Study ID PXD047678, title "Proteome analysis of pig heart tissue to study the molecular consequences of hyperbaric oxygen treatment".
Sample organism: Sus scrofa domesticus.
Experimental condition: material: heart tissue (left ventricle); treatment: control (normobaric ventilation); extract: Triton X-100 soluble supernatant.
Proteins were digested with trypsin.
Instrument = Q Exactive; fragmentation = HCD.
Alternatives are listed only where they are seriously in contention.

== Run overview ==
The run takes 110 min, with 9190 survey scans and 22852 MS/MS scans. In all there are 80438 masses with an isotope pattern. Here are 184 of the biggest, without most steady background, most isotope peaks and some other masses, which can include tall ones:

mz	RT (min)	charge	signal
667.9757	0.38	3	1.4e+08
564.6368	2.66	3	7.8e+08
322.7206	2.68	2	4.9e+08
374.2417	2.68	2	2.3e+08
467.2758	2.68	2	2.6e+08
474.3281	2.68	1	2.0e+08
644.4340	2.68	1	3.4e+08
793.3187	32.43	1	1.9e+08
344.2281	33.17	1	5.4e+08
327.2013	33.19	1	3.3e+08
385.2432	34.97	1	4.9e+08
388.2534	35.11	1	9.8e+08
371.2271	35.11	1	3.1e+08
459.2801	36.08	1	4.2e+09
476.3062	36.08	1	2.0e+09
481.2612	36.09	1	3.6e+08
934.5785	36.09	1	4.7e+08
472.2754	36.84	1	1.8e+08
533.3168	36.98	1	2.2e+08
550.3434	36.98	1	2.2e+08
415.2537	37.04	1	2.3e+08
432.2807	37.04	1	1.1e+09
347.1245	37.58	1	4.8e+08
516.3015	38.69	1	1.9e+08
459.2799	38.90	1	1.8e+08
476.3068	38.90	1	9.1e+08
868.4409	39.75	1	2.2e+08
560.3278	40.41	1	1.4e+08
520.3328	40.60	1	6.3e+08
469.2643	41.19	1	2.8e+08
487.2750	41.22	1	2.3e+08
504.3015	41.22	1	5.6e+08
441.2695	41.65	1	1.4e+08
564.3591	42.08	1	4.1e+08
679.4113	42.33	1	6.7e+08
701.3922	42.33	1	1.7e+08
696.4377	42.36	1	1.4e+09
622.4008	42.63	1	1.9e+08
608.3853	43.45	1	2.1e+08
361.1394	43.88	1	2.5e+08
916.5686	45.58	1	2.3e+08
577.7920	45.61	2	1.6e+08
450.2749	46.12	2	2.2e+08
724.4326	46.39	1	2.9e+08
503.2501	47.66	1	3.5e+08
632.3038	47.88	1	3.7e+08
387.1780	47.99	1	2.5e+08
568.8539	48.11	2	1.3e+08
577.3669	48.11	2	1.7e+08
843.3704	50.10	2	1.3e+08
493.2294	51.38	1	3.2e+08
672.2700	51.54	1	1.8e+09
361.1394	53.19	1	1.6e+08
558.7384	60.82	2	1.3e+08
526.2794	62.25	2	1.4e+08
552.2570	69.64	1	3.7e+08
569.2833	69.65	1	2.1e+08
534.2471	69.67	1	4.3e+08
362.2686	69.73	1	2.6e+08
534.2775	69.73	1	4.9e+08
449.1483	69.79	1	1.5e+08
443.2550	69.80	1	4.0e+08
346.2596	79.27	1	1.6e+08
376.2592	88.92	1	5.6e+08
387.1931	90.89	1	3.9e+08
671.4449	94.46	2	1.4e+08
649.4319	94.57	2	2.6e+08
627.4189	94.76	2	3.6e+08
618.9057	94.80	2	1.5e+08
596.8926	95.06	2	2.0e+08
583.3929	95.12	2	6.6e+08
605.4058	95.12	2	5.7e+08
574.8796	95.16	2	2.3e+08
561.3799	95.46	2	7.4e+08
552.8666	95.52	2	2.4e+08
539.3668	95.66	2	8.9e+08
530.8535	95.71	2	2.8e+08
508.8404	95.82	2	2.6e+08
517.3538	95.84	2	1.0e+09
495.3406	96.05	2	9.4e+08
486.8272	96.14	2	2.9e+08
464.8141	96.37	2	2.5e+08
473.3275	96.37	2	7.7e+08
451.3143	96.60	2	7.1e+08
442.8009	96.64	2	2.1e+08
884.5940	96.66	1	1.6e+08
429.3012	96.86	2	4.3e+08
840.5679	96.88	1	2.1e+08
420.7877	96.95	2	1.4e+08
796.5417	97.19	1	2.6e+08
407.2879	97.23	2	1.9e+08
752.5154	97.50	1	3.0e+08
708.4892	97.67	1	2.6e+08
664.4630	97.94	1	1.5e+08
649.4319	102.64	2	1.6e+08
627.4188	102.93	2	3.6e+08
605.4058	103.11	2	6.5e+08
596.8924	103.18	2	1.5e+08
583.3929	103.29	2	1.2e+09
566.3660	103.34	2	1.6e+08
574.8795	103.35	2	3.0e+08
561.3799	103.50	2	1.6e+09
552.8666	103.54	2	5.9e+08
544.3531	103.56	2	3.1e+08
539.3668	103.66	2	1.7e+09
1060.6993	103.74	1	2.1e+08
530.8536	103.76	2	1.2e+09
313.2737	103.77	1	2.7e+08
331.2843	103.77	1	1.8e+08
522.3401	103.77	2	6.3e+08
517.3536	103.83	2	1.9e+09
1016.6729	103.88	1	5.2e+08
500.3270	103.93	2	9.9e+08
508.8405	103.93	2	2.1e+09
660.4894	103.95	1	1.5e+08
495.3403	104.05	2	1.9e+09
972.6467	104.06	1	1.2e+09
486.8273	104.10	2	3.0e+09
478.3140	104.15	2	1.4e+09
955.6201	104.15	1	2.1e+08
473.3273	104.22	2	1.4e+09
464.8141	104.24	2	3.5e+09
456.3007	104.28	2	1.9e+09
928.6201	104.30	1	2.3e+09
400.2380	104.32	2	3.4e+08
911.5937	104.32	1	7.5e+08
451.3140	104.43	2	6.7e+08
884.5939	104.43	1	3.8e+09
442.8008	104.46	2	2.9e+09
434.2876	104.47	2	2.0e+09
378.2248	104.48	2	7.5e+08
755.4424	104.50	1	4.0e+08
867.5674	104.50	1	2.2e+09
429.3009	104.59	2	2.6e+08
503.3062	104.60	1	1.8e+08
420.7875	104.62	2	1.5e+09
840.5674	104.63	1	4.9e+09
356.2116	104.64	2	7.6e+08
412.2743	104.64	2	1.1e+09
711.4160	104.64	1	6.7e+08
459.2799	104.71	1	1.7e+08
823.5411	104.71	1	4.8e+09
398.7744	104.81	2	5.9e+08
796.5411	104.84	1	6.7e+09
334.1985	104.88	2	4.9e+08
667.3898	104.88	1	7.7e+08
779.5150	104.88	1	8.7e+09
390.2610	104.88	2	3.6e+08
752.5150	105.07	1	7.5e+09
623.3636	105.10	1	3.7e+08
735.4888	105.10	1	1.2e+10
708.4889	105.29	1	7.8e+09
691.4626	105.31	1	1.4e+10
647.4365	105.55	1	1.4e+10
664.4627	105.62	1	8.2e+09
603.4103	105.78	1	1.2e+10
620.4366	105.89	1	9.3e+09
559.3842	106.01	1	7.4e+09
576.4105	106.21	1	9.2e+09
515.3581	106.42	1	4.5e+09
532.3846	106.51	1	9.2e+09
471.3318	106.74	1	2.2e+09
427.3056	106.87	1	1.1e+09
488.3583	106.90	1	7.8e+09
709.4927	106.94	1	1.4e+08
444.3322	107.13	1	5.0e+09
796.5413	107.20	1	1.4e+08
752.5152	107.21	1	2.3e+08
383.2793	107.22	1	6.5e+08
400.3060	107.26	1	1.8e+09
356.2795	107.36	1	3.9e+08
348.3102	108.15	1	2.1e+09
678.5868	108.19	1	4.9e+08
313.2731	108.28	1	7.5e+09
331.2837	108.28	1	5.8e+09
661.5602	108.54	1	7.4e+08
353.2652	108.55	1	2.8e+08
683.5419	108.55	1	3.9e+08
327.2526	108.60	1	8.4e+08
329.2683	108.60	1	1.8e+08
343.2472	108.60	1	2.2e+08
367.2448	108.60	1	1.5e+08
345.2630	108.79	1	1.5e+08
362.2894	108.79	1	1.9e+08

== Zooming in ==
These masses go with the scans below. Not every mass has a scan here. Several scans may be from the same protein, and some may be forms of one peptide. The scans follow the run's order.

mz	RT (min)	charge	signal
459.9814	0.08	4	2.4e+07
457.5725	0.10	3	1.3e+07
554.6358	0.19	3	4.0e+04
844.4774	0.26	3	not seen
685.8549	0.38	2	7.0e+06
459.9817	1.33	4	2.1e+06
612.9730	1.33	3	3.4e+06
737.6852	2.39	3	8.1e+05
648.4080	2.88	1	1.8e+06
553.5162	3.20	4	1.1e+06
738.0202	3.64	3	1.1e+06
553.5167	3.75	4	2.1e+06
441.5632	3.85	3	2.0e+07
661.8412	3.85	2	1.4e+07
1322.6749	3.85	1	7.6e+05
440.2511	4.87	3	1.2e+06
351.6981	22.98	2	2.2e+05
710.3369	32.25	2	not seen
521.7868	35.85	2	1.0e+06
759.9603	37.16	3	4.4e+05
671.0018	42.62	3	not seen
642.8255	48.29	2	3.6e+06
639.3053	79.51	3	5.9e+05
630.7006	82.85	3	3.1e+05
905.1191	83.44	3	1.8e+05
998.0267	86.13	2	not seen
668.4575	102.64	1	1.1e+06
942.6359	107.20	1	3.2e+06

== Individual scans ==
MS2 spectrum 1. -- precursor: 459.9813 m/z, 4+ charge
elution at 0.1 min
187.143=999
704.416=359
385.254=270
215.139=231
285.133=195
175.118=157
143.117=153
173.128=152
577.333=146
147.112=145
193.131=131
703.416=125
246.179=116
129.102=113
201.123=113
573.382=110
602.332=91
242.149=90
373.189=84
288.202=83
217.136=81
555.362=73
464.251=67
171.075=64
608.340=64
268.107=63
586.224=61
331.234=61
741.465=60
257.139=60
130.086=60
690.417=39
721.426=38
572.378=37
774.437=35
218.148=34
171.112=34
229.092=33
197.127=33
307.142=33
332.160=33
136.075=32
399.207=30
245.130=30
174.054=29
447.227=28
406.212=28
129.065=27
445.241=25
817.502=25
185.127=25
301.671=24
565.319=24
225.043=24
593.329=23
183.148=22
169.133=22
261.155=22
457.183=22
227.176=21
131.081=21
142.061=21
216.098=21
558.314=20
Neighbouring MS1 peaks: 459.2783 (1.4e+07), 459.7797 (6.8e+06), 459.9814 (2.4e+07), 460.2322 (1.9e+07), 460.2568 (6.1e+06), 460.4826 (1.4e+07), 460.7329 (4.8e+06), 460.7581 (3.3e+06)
Best match: FHGDEEPFHSVGLPIR (confidence 0.99)
Marked peaks: 175.118 y1 | 193.131 y3++ | 229.092 b4++ | 257.139 a2 | 285.133 b2 | 288.202 y2 | 385.254 y3 | 457.183 b4 | 555.362 y5 | 586.224 b5 | 741.465 y7

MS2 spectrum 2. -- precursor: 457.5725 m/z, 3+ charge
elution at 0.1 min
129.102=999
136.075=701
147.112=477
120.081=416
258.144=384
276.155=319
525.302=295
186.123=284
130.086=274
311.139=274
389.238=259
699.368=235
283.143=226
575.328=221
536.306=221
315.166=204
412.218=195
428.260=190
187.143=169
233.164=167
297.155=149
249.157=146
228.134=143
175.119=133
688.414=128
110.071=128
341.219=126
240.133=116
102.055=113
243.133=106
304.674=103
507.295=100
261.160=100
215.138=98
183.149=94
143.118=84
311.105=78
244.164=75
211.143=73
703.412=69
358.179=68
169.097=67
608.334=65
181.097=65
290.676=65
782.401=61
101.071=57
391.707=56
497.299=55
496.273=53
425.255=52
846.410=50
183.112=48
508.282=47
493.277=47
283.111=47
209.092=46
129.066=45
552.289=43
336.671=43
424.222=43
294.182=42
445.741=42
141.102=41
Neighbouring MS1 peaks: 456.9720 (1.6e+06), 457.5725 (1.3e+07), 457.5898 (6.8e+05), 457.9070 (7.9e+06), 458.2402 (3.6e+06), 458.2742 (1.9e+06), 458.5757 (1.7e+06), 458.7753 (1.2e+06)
Best match: GKEPLM(ox)YFIEK (confidence 0.99)
Marked peaks: 102.055 imm E | 120.081 imm F | 129.102 y1-H2O | 130.086 y1-NH3 | 136.075 imm Y | 147.112 y1 | 169.097 b2-NH3 | 183.149 internal-PL-CO | 186.123 b2 | 211.143 internal-PL | 215.138 internal-IE-CO | 233.164 internal-FI-CO | 243.133 internal-IE | 258.144 y2-H2O | 261.160 internal-FI | 276.155 y2 | 283.111 internal-M(ox)Y-CO | 283.143 internal-YF-CO | 297.155 b3-H2O | 311.105 internal-M(ox)Y | 311.139 internal-YF | 315.166 b3 | 336.671 b6++ | 358.179 internal-PLM(ox) | 389.238 y3 | 412.218 b4 | 424.222 internal-YFI | 507.295 b5-H2O | 525.302 b5 | 536.306 y4 | 699.368 y5 | 782.401 y6-CH4SO | 846.410 y6

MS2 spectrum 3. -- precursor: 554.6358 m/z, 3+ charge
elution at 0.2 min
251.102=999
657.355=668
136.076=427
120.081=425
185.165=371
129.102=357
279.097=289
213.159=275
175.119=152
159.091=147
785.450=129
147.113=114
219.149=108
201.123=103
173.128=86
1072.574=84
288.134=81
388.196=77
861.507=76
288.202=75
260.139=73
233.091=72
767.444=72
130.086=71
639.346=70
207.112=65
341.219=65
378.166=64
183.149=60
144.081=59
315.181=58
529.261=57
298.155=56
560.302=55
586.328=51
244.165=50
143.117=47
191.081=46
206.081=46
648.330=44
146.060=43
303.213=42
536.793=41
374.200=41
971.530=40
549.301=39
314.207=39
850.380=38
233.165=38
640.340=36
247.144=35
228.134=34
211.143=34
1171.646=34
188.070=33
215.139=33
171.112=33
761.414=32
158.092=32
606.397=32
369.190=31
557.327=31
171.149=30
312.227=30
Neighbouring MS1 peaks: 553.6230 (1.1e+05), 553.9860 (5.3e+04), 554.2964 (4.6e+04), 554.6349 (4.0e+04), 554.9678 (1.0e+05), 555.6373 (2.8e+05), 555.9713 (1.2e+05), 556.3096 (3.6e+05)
Best match: DYVIVTWKPPNTTK (confidence 0.99)
Marked peaks: 129.102 y1-H2O | 130.086 y1-NH3 | 136.076 imm Y | 147.113 y1 | 159.091 imm W | 173.128 internal-VT-CO | 185.165 internal-VI-CO | 201.123 internal-VT | 213.159 internal-VI | 251.102 a2 | 260.139 internal-TW-CO | 279.097 b2 | 288.134 internal-TW | 312.227 internal-VIV | 314.207 internal-IVT | 315.181 internal-WK | 378.166 b3 | 536.793 y9++ | 560.302 y5 | 586.328 y10++ | 639.346 y6-H2O | 657.355 y6 | 767.444 y7-H2O | 785.450 y7 | 971.530 y8 | 1072.574 y9 | 1171.646 y10

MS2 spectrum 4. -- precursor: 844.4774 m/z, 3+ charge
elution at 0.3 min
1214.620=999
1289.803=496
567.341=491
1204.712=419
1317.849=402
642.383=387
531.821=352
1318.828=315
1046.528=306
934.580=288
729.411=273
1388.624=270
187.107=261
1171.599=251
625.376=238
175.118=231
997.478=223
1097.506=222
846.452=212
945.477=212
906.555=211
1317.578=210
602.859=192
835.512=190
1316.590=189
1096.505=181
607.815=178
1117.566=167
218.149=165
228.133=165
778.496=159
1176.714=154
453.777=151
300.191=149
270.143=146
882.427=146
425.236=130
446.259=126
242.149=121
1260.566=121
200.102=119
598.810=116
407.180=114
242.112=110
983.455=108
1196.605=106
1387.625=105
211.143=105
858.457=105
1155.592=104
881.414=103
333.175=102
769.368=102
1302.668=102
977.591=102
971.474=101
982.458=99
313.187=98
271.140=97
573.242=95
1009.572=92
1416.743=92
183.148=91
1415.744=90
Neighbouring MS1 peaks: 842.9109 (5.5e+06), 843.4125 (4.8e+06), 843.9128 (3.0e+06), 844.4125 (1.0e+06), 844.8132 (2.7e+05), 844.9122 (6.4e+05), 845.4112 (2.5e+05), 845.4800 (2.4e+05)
Best match: GVAGALRPLVQAALPATSESPVLDAK (confidence 0.99)
Marked peaks: 183.148 internal-PL-CO | 200.102 internal-QA | 211.143 internal-PL | 218.149 y2 | 228.133 b3 | 242.149 internal-GAL | 270.143 internal-PAT | 271.140 internal-QAA | 313.187 internal-AGAL | 333.175 y3 | 425.236 internal-PVLD | 446.259 y4 | 531.821 b11++ | 567.341 b12++ | 598.810 y12-H2O++ | 602.859 b13++ | 607.815 y12++ | 625.376 b7 | 642.383 y6 | 729.411 y7 | 835.512 b9 | 858.457 y8 | 934.580 b10 | 945.477 y9 | 1046.528 y10 | 1117.566 y11 | 1176.714 a13 | 1196.605 y12-H2O | 1204.712 b13 | 1214.620 y12

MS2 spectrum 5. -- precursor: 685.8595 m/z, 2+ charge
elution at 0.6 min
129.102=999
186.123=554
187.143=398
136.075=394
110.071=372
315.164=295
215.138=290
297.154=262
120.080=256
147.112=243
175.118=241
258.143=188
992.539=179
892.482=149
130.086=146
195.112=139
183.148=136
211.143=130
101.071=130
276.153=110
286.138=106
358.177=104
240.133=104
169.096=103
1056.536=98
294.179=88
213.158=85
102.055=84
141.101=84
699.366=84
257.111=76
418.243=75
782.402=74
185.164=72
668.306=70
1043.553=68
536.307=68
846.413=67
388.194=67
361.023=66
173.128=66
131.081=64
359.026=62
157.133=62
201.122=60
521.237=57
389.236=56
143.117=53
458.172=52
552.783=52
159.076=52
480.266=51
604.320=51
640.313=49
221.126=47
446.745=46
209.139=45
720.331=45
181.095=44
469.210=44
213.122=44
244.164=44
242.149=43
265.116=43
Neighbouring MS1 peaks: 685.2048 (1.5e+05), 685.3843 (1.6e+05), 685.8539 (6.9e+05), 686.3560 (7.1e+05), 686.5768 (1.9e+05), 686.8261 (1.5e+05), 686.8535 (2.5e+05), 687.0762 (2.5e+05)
The same neutral mass as scan 2, in a different charge state and at about the same time. The peaks in common include that scan's b2, b3, y1, y2, y3, y4 and y5.
Best match: GKEPLM(ox)YFIEK (confidence 0.90)
Marked peaks: 102.055 imm E | 120.080 imm F | 129.102 y1-H2O | 130.086 y1-NH3 | 136.075 imm Y | 147.112 y1 | 169.096 b2-NH3 | 186.123 b2 | 258.143 y2-H2O | 276.153 y2 | 297.154 b3-H2O | 315.164 b3 | 358.177 internal-PLM(ox) | 389.236 y3 | 458.172 internal-M(ox)YF | 521.237 internal-PLM(ox)Y | 536.307 y4 | 668.306 internal-PLM(ox)YF | 699.366 y5 | 782.402 y6-CH4SO | 992.539 y8-CH4SO | 1056.536 y8

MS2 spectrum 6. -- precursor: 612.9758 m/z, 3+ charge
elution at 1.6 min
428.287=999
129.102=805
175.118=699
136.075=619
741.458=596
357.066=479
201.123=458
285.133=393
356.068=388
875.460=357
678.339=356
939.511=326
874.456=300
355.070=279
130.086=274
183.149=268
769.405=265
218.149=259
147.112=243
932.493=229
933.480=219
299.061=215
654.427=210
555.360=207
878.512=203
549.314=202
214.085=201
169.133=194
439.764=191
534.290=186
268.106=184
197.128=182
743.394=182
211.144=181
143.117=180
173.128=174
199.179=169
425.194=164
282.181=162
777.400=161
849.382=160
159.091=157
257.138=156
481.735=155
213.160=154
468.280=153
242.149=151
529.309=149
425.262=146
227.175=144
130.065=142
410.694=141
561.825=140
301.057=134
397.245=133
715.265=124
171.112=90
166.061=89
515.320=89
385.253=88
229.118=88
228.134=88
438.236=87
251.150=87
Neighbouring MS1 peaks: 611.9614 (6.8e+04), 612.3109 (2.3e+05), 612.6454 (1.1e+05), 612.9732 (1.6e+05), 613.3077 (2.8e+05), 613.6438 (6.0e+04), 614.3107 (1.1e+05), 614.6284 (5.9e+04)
The same neutral mass as scan 1, in a different charge state. Shared peaks include that scan's b2, y1, y3, y5 and y7.
Best match: FHGDEEPFHSVGLPIR (confidence 0.99)
Marked peaks: 175.118 y1 | 257.138 a2 | 285.133 b2 | 385.253 y3 | 439.764 y8++ | 555.360 y5 | 561.825 y10++ | 654.427 y6 | 715.265 b6 | 741.458 y7 | 878.512 y8

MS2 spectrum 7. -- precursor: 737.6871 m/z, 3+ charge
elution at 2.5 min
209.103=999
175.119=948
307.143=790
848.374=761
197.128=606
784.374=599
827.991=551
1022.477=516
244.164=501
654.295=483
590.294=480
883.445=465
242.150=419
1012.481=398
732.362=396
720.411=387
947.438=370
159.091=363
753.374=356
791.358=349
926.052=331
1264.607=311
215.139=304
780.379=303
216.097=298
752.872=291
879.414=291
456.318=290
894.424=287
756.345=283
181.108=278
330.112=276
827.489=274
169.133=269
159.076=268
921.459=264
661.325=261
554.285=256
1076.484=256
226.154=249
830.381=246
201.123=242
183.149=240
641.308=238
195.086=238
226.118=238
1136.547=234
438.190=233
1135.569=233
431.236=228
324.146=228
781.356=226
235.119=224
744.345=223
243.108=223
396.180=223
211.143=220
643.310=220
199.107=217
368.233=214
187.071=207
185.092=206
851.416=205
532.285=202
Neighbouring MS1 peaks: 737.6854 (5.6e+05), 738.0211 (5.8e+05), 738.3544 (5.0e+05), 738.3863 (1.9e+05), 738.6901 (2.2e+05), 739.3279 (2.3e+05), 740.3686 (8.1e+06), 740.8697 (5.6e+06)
Best match: AGLTNWHAGNIEVGHSM(ox)IC(cam)K (confidence 0.99)
Marked peaks: 159.091 imm W | 242.150 b3 | 243.108 internal-AGN | 307.143 y2 | 396.180 y6++ | 438.190 internal-NWH | 590.294 y5-CH4SO | 654.295 y5 | 780.379 b7 | 784.374 y7-CH4SO | 791.358 y6 | 848.374 y7 | 851.416 b8 | 883.445 y8-CH4SO | 947.438 y8 | 1012.481 y9-CH4SO | 1022.477 b10 | 1076.484 y9 | 1135.569 b11 | 1264.607 b12

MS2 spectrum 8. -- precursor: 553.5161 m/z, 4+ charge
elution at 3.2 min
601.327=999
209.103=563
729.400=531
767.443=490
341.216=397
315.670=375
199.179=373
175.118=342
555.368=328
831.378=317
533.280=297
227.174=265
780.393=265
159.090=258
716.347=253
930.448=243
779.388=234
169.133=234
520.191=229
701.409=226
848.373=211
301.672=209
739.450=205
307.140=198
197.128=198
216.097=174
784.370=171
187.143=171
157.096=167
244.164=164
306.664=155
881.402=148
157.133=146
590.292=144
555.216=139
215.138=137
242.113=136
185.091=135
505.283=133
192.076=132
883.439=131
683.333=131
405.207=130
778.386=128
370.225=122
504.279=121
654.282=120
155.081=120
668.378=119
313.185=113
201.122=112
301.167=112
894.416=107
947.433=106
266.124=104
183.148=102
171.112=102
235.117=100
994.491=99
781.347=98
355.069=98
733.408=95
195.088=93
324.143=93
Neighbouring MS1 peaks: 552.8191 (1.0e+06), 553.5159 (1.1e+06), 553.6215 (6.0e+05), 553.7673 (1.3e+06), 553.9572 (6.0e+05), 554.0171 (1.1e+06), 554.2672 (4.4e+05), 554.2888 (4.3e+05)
The same neutral mass as scan 7, in a different charge state. Recurring here: scan 7's b7, y2, y7 and y8.
Best match: AGLTNWHAGNIEVGHSM(ox)IC(cam)K (confidence 0.90)
Marked peaks: 159.090 imm W | 307.140 y2 | 716.347 y13++ | 779.388 b15++ | 780.393 b7 | 848.373 y7 | 947.433 y8

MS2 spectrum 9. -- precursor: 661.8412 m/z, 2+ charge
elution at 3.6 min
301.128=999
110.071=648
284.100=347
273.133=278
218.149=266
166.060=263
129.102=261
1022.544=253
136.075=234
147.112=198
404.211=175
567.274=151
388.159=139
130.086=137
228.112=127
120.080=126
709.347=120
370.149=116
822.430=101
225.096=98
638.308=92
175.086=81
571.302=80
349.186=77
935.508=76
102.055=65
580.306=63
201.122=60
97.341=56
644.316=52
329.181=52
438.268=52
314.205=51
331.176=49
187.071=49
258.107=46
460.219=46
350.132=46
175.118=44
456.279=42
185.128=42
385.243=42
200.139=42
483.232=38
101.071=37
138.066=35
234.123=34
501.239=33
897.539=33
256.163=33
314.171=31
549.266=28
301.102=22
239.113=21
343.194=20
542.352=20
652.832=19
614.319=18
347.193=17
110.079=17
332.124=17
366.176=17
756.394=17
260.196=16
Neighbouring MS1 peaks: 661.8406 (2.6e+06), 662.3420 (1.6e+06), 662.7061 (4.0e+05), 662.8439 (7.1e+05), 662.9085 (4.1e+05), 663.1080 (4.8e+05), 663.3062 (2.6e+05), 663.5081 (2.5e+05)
Best match: YHSLLAAYGEAK (confidence 0.99)
Marked peaks: 102.055 imm E | 110.071 imm H | 129.102 y1-H2O | 130.086 y1-NH3 | 136.075 imm Y | 147.112 y1 | 185.128 internal-LA | 187.071 internal-GE | 200.139 y2-H2O | 201.122 y2-NH3 | 218.149 y2 | 225.096 internal-HS | 256.163 internal-LAA | 258.107 internal-GEA | 273.133 a2 | 301.128 b2 | 314.205 internal-SLL | 329.181 y3-H2O | 332.124 internal-YGE-H2O | 347.193 y3 | 350.132 internal-YGE | 370.149 b3-H2O | 385.243 internal-SLLA | 388.159 b3 | 404.211 y4 | 483.232 b4-H2O | 501.239 b4 | 549.266 y5-H2O | 567.274 y5 | 571.302 y11-H2O++ | 580.306 y11++ | 614.319 b5 | 638.308 y6 | 652.832 precursor-H2O++ | 709.347 y7 | 756.394 b7 | 822.430 y8 | 935.508 y9 | 1022.544 y10

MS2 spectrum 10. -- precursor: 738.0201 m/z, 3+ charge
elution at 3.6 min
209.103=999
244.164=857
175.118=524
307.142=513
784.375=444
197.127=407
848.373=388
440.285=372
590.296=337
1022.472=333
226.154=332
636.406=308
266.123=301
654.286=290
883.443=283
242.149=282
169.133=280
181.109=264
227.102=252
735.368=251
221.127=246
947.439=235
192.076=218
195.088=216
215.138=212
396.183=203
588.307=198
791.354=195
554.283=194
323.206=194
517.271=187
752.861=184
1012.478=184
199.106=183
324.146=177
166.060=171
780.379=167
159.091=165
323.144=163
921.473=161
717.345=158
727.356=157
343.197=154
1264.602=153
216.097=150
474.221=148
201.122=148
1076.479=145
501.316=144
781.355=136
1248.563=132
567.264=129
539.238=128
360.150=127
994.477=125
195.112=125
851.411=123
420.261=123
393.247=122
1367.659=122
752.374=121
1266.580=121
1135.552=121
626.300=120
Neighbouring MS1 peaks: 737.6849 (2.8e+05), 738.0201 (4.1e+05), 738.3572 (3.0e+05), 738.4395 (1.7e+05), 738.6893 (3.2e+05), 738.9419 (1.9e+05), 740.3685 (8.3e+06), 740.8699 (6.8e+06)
Best match: AGLTNWHAGNIEVGHSM(ox)IC(cam)K at M+1 (confidence 0.99)
Marked peaks: 159.091 imm W | 242.149 b3 | 266.123 internal-HAG | 307.142 y2 | 343.197 b4 | 396.183 y6++ | 474.221 y8++ | 567.264 y4 | 590.296 y5-CH4SO | 626.300 b6-NH3 | 654.286 y5 | 727.356 y6-CH4SO | 780.379 b7 | 784.375 y7-CH4SO | 791.354 y6 | 848.373 y7 | 851.411 b8 | 883.443 y8-CH4SO | 947.439 y8 | 994.477 a10 | 1012.478 y9-CH4SO | 1022.472 b10 | 1076.479 y9 | 1135.552 b11 | 1264.602 b12 | 1367.659 y13-CH4SO

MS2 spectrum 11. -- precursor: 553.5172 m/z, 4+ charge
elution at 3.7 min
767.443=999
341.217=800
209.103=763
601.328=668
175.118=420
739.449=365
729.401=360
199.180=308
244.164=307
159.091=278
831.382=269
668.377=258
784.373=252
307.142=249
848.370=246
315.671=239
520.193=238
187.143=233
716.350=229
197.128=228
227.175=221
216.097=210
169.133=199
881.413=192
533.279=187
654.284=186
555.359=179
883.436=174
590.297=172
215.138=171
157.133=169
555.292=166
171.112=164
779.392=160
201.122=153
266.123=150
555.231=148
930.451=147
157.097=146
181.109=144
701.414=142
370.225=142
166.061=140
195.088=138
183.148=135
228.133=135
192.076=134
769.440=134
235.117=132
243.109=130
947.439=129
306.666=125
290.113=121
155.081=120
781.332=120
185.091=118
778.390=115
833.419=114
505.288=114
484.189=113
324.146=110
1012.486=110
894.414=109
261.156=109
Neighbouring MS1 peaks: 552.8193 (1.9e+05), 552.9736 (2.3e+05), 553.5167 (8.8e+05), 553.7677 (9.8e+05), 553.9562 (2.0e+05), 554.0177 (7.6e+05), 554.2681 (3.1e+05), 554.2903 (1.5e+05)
The same neutral mass as scan 7, at another charge. Shared peaks include scan 7's y2, y5, y7 and y8.
Best match: AGLTNWHAGNIEVGHSM(ox)IC(cam)K (confidence 0.90)
Marked peaks: 159.091 imm W | 290.113 y2-NH3 | 307.142 y2 | 590.297 y5-CH4SO | 654.284 y5 | 716.350 y13++ | 779.392 b15++ | 784.373 y7-CH4SO | 833.419 b8-H2O | 848.370 y7 | 883.436 y8-CH4SO | 947.439 y8 | 1012.486 y9-CH4SO

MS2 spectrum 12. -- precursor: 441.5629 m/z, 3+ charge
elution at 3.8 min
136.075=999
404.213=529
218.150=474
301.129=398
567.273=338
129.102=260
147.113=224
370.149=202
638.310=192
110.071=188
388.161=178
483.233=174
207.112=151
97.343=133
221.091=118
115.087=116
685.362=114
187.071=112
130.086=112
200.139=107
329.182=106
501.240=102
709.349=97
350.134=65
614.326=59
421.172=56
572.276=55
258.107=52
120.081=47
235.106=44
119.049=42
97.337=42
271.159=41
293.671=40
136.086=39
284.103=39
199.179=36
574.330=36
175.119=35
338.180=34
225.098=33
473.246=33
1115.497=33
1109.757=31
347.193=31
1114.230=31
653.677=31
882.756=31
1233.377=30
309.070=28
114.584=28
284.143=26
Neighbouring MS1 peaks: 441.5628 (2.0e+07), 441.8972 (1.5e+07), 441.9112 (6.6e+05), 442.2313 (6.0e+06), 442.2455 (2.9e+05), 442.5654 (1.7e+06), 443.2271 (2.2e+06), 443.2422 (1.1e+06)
The same neutral mass as scan 9, at another charge and at about the same time. Shared peaks include scan 9's b5, y1, y2, y3, y4, y5, y6 and y7.
Best match: YHSLLAAYGEAK (confidence 0.99)
Marked peaks: 110.071 imm H | 129.102 y1-H2O | 130.086 y1-NH3 | 136.075 imm Y | 147.113 y1 | 187.071 internal-GE | 200.139 y2-H2O | 207.112 internal-AY-CO | 218.150 y2 | 221.091 internal-YG | 225.098 internal-HS | 235.106 internal-AY | 258.107 internal-GEA | 284.143 y5++ | 301.129 b2 | 329.182 y3-H2O | 338.180 internal-HSL | 347.193 y3 | 350.134 internal-YGE | 370.149 b3-H2O | 388.161 b3 | 404.213 y4 | 421.172 internal-AYGE | 473.246 a4 | 483.233 b4-H2O | 501.240 b4 | 567.273 y5 | 614.326 b5 | 638.310 y6 | 685.362 b6 | 709.349 y7

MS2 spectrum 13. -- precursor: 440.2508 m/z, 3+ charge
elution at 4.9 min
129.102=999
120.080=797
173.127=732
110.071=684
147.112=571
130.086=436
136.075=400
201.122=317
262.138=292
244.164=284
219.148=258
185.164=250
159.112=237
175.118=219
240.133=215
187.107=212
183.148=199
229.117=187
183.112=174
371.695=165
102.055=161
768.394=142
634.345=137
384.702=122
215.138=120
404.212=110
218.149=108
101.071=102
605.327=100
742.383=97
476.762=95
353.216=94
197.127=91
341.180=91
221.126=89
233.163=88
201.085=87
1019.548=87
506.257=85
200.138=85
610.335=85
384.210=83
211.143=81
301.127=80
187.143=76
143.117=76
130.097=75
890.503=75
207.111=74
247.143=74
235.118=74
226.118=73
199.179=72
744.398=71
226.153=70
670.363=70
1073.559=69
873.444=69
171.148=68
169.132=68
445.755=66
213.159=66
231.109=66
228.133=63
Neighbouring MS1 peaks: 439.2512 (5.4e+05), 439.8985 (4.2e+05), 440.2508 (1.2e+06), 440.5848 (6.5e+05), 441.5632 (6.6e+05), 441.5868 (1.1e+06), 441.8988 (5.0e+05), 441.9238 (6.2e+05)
Best match: VSLEYRPVIDK (confidence 0.99)
Marked peaks: 102.055 imm E | 129.102 y1-H2O | 130.086 y1-NH3 | 136.075 imm Y | 147.112 y1 | 159.112 a2 | 187.107 b2 | 262.138 y2 | 445.755 y7++ | 610.335 y10++ | 890.503 y7 | 1019.548 y8

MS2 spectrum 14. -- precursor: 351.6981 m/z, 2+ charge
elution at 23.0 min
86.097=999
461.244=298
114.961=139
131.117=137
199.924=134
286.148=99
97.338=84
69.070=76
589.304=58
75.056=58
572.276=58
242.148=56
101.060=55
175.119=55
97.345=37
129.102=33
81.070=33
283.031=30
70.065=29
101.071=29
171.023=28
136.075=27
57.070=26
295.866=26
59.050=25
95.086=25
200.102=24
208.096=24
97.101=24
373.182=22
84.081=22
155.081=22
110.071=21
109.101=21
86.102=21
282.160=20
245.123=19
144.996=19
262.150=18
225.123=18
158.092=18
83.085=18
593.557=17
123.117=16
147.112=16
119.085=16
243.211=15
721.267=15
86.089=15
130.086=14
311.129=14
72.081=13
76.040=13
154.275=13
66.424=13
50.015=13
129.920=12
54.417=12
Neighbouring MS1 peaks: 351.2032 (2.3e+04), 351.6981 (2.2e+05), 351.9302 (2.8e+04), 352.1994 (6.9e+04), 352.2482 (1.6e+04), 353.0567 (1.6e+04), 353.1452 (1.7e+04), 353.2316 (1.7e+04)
Best match: LGAQASR (confidence 0.35)
Marked peaks: 86.097 imm L/I | 101.071 imm Q | 158.092 y1-NH3 | 175.119 y1 | 200.102 internal-AQ | 242.148 b3 | 245.123 y2-NH3 | 262.150 y2 | 286.148 y6-H2O++ | 461.244 y4 | 572.276 y6-NH3 | 589.304 y6

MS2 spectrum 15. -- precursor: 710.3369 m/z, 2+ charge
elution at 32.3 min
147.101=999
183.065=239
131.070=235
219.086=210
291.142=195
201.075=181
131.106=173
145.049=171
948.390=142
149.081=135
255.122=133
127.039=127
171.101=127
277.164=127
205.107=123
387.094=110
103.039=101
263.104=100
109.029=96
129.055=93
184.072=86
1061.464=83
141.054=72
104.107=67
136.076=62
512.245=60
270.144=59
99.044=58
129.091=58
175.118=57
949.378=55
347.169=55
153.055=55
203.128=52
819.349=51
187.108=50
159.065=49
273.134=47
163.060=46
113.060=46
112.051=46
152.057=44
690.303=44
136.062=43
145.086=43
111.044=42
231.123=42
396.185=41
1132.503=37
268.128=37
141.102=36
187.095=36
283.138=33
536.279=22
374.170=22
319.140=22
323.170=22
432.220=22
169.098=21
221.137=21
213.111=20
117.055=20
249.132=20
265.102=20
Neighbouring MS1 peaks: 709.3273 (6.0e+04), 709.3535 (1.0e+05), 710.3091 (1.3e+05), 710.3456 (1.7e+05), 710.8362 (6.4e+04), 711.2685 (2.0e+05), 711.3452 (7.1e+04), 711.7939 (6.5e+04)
Best match: VSTALEEEEQER (confidence 0.90)
Marked peaks: 169.098 b2-H2O | 175.118 y1 | 187.108 b2 | 270.144 b3-H2O | 432.220 y3 | 690.303 y5 | 819.349 y6 | 948.390 y7 | 1061.464 y8 | 1132.503 y9

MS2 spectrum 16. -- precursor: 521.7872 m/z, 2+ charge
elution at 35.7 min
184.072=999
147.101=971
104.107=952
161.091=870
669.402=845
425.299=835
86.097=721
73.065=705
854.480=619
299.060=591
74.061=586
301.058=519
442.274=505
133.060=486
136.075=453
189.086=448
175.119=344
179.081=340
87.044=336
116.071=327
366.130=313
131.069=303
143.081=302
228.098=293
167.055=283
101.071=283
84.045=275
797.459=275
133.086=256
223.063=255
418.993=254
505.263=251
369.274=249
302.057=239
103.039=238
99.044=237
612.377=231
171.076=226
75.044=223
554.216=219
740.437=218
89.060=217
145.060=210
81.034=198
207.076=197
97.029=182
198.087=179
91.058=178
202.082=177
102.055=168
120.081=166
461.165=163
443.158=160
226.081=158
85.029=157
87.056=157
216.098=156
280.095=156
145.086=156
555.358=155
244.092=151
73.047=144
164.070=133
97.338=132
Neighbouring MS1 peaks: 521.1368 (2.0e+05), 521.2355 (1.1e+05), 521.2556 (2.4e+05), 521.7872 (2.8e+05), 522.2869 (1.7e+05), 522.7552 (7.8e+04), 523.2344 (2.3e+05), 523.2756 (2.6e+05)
Best match: TSGGAGGLGPLR (confidence 0.99)
Marked peaks: 74.061 a1 | 86.097 imm L/I | 161.091 a2 | 171.076 b2-H2O | 175.119 y1 | 184.072 internal-SGG-H2O | 189.086 b2 | 202.082 internal-SGG | 228.098 b3-H2O | 442.274 y4 | 555.358 y5 | 612.377 y6 | 669.402 y7 | 740.437 y8 | 797.459 y9 | 854.480 y10

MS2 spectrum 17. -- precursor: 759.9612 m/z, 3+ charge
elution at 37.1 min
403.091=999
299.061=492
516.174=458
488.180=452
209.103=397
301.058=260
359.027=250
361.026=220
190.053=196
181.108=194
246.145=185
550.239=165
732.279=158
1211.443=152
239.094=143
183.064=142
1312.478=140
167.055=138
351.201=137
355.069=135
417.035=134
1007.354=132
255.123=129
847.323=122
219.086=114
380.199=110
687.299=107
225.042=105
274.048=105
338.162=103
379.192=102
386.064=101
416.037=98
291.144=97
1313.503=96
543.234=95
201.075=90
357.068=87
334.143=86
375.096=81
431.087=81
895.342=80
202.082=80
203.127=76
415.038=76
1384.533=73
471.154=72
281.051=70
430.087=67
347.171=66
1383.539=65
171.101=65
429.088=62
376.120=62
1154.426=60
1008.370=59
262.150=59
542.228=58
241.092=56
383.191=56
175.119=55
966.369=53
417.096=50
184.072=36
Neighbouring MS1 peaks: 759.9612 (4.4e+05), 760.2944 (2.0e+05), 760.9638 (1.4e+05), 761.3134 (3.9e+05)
Best match: HAFC(cam)TDYATGFC(cam)C(cam)HC(cam)QSR (confidence 0.99)
Marked peaks: 175.119 y1 | 181.108 a2 | 209.103 b2 | 262.150 y2 | 338.162 b3-H2O | 550.239 y4 | 687.299 y5 | 732.279 b6 | 847.323 y6 | 895.342 b7 | 966.369 b8 | 1007.354 y7 | 1154.426 y8 | 1211.443 y9 | 1312.478 y10 | 1383.539 y11 | 1384.533 y11 M+1

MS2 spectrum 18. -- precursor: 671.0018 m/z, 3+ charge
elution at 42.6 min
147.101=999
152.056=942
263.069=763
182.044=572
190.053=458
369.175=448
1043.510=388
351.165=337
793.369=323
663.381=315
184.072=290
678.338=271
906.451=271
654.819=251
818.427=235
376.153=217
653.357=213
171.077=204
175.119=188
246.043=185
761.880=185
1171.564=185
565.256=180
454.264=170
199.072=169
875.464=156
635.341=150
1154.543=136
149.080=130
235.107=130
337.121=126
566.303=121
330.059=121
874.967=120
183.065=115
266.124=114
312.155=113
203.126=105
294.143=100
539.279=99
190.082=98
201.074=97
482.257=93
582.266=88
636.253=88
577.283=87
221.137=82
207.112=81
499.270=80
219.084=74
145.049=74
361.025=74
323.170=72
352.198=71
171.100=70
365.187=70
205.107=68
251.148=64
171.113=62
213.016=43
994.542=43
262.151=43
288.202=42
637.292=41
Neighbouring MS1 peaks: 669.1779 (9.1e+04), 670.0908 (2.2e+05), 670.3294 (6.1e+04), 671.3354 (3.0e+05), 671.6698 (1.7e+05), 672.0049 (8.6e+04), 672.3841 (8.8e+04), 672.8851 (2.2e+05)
Best match: DM(ox)LLTLHQHLDLSSSER (confidence 0.99)
Marked peaks: 175.119 y1 | 199.072 b2-CH4SO | 263.069 b2 | 312.155 b3-CH4SO | 352.198 internal-TLH | 376.153 b3 | 565.256 y5 | 577.283 y10-H2O++ | 654.819 y11++ | 678.338 y6 | 761.880 y13++ | 793.369 y7 | 818.427 y14++ | 874.967 y15++ | 875.464 y15++ M+1 | 906.451 y8 | 1043.510 y9 | 1154.543 y10-NH3 | 1171.564 y10

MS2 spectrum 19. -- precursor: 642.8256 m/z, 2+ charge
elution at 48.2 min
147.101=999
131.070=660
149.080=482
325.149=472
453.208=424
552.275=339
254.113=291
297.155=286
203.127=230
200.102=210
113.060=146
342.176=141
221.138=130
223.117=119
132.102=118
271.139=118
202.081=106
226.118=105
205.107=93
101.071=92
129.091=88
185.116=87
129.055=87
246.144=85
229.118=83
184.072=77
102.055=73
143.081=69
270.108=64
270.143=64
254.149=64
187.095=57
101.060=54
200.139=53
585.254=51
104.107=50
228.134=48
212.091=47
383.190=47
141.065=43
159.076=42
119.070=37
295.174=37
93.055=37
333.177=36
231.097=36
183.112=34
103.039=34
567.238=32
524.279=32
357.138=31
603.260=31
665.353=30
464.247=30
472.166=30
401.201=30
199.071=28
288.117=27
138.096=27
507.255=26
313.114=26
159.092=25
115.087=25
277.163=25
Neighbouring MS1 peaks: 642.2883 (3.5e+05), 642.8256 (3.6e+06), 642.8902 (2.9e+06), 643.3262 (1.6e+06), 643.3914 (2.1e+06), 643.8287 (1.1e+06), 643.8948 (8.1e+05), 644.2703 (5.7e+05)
Best match: (pyro)-QAAAQVLGTESNI (confidence 0.99)
Marked peaks: 101.071 imm Q | 102.055 imm E | 132.102 y1 | 226.118 a3 | 228.134 y2-H2O | 229.118 y2-NH3 | 246.144 y2 | 254.113 b3 | 270.108 internal-GTE-H2O | 271.139 internal-AAQ | 288.117 internal-GTE | 297.155 a4 | 325.149 b4 | 333.177 y3 | 342.176 internal-AAAQ | 401.201 internal-LGTE | 453.208 b5 | 524.279 a6 | 552.275 b6 | 603.260 y6-NH3 | 665.353 b7

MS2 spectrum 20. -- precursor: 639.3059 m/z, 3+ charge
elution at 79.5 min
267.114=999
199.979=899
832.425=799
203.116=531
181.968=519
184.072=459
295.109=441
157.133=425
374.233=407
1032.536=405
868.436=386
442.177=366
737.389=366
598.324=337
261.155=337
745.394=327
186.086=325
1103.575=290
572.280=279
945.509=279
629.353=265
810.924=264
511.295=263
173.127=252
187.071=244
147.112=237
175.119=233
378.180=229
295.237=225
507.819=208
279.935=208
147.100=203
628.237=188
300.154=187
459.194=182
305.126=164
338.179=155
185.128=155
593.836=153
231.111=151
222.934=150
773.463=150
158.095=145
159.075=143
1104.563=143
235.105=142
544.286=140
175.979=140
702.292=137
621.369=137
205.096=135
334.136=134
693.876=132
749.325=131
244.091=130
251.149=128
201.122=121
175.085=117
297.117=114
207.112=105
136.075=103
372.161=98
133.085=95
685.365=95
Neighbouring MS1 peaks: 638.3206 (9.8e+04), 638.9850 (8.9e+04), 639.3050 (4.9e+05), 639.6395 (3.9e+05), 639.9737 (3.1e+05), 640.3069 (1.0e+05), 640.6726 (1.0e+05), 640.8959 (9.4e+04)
Best match: M(ox)FFGEGQASLSFSHLNK (confidence 0.99)
Marked peaks: 147.112 y1 | 231.111 b2-CH4SO | 244.091 internal-GEG | 261.155 y2 | 267.114 a2 | 295.109 b2 | 334.136 internal-FGE | 338.179 internal-SHL | 372.161 internal-FSH | 374.233 y3 | 378.180 b3-CH4SO | 442.177 b3 | 459.194 internal-SFSH | 511.295 y4 | 598.324 y5 | 628.237 b5 | 745.394 y6 | 749.325 b7-CH4SO | 832.425 y7 | 945.509 y8 | 1032.536 y9 | 1103.575 y10

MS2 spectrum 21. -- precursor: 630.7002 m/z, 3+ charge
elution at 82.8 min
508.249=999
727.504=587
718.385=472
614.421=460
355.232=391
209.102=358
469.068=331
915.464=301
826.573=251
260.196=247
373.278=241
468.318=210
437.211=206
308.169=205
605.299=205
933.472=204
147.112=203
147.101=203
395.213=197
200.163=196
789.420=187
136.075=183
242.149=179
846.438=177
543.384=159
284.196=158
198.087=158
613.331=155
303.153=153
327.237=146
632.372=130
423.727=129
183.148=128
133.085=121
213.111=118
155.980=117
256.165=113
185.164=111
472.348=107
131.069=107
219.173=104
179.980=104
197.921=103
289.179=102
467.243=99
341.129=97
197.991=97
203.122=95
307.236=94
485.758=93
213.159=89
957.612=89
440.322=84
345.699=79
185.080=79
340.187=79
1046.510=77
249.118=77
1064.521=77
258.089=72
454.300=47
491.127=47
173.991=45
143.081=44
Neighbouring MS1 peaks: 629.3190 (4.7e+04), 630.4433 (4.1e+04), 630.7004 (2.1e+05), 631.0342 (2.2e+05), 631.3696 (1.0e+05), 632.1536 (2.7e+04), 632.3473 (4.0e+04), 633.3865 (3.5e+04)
Best match: AHVEAPIAGSMVLAAVLLK (confidence 0.99)
Marked peaks: 143.081 internal-AA | 147.112 y1 | 185.164 internal-VL-CO | 209.102 b2 | 213.159 internal-VL | 242.149 internal-IAG | 256.165 internal-LAA | 260.196 y2 | 284.196 internal-VLA | 303.153 b6++ | 308.169 b3 | 355.232 internal-VLAA | 373.278 y3 | 395.213 b8++ | 423.727 b9++ | 437.211 b4 | 467.243 b10++ | 472.348 y4 | 508.249 b5 | 543.384 y5 | 605.299 b6 | 614.421 y6 | 718.385 b7 | 727.504 y7 | 789.420 b8 | 826.573 y8 | 846.438 b9 | 915.464 b10-H2O | 933.472 b10 | 957.612 y9 | 1046.510 b11-H2O | 1064.521 b11

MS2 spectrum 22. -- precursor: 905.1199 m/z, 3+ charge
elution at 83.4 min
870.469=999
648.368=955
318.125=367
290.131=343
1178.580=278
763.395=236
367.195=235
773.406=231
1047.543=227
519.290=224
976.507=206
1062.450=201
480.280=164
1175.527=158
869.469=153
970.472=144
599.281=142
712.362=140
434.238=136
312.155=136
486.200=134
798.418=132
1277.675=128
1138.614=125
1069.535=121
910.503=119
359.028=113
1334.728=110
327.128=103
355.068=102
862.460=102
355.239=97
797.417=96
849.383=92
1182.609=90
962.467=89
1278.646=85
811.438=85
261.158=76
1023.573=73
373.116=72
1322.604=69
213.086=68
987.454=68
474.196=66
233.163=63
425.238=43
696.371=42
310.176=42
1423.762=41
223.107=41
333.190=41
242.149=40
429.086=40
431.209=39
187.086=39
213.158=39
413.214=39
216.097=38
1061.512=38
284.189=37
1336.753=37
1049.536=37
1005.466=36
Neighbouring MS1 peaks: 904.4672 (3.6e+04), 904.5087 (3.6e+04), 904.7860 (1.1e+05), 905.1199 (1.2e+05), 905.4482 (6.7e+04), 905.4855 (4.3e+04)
Best match: MWITSAEDAGLFLVMANVDPALGYK at M+1 (confidence 0.99)
Marked peaks: 213.086 internal-DP | 213.158 internal-LV | 233.163 internal-LF-CO | 242.149 internal-AGL | 261.158 internal-LF | 290.131 a2 | 310.176 y2 | 312.155 internal-VDP | 318.125 b2 | 367.195 y3 | 431.209 b3 | 480.280 y4 | 648.368 y6 | 763.395 y7 | 862.460 y8 | 976.507 y9 | 1047.543 y10 | 1062.450 b10 | 1175.527 b11 | 1178.580 y11 | 1322.604 b12

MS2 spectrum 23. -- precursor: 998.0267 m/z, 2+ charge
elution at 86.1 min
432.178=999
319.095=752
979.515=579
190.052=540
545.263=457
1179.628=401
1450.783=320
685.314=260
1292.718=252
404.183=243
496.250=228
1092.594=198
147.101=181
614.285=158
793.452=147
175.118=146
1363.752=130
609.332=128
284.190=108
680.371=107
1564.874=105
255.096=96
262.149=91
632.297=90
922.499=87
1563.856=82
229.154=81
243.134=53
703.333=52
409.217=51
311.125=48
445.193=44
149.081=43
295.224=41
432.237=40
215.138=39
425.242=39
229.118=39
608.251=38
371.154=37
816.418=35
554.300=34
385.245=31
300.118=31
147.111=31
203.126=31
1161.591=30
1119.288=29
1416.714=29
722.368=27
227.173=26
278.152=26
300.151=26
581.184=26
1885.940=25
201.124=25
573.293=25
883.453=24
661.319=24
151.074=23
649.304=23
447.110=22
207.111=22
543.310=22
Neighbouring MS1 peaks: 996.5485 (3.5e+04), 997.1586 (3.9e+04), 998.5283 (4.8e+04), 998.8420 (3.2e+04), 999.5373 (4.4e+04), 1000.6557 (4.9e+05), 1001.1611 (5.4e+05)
Best match: (ac)-M(ox)ELLSALSLGELALSFSR (confidence 0.99)
Marked peaks: 175.118 y1 | 190.052 b1 | 201.124 internal-LS | 215.138 internal-EL-CO | 227.173 internal-LL | 243.134 internal-EL | 255.096 b2-CH4SO | 262.149 y2 | 319.095 b2 | 385.245 internal-LLSA | 404.183 a3 | 409.217 y3 | 432.178 b3 | 496.250 y4 | 545.263 b4 | 609.332 y5 | 614.285 b5-H2O | 632.297 b5 | 680.371 y6 | 685.314 b6-H2O | 703.333 b6 | 793.452 y7 | 816.418 b7 | 922.499 y8 | 979.515 y9 | 1092.594 y10 | 1179.628 y11 | 1292.718 y12 | 1363.752 y13 | 1450.783 y14 | 1563.856 y15

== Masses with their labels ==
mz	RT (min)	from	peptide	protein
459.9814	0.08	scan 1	FHGDEEPFHSVGLPIR	MYOM2
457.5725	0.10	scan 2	GKEPLM(ox)YFIEK	MYOM2
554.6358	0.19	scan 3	DYVIVTWKPPNTTK	MYOM2
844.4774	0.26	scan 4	GVAGALRPLVQAALPATSESPVLDAK	Cytochrome b-c1 complex subunit Rieske, mitochondrial (A0A480EHC1)
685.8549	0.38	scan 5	GKEPLM(ox)YFIEK	MYOM2
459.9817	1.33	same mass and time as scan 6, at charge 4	FHGDEEPFHSVGLPIR	MYOM2
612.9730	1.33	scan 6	FHGDEEPFHSVGLPIR	MYOM2
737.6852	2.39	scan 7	AGLTNWHAGNIEVGHSM(ox)IC(cam)K	[histone H3]-lysine(4) N-trimethyltransferase (A0A4X1W4Q5)
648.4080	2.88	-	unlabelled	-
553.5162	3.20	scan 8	AGLTNWHAGNIEVGHSM(ox)IC(cam)K	[histone H3]-lysine(4) N-trimethyltransferase (A0A4X1W4Q5)
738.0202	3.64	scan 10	AGLTNWHAGNIEVGHSM(ox)IC(cam)K at M+1	[histone H3]-lysine(4) N-trimethyltransferase (A0A4X1W4Q5)
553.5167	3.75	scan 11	AGLTNWHAGNIEVGHSM(ox)IC(cam)K	[histone H3]-lysine(4) N-trimethyltransferase (A0A4X1W4Q5)
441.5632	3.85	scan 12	YHSLLAAYGEAK	MYOM2
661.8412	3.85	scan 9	YHSLLAAYGEAK	MYOM2
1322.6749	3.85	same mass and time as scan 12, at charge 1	YHSLLAAYGEAK	MYOM2
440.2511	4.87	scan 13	VSLEYRPVIDK	SDHA
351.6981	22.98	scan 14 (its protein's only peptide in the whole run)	LGAQASR (only a guess)	2-oxoglutarate dehydrogenase-like, mitochondrial (A0A8D1QNH6), if the peptide is right (rests on one peptide)
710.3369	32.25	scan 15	VSTALEEEEQER	MYOM2
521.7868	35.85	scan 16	TSGGAGGLGPLR	DES
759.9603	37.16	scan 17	HAFC(cam)TDYATGFC(cam)C(cam)HC(cam)QSR	NID2
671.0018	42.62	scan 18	DM(ox)LLTLHQHLDLSSSER	PACSIN3
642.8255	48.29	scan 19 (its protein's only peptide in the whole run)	(pyro)-QAAAQVLGTESNI	PPOX (rests on one peptide)
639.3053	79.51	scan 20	M(ox)FFGEGQASLSFSHLNK	MYOM2
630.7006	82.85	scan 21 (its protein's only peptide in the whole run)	AHVEAPIAGSMVLAAVLLK	MT-ND4 (rests on one peptide)
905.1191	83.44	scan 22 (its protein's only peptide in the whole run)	MWITSAEDAGLFLVMANVDPALGYK at M+1	ACADSB (rests on one peptide)
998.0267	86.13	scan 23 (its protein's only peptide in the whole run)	(ac)-M(ox)ELLSALSLGELALSFSR	TMEM38A (rests on one peptide)
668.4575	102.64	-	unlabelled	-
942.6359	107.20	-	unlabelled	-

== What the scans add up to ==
- Scans 1, 2, 3, 5, 6, 9, 12, 15 and 20: 6 peptides of Myomesin 2 (MYOM2, A0A8D1E6J6). These scans cover residues 88-99, 103-114, 271-286, 353-369, 419-432 and 560-570 of its 1484 residues.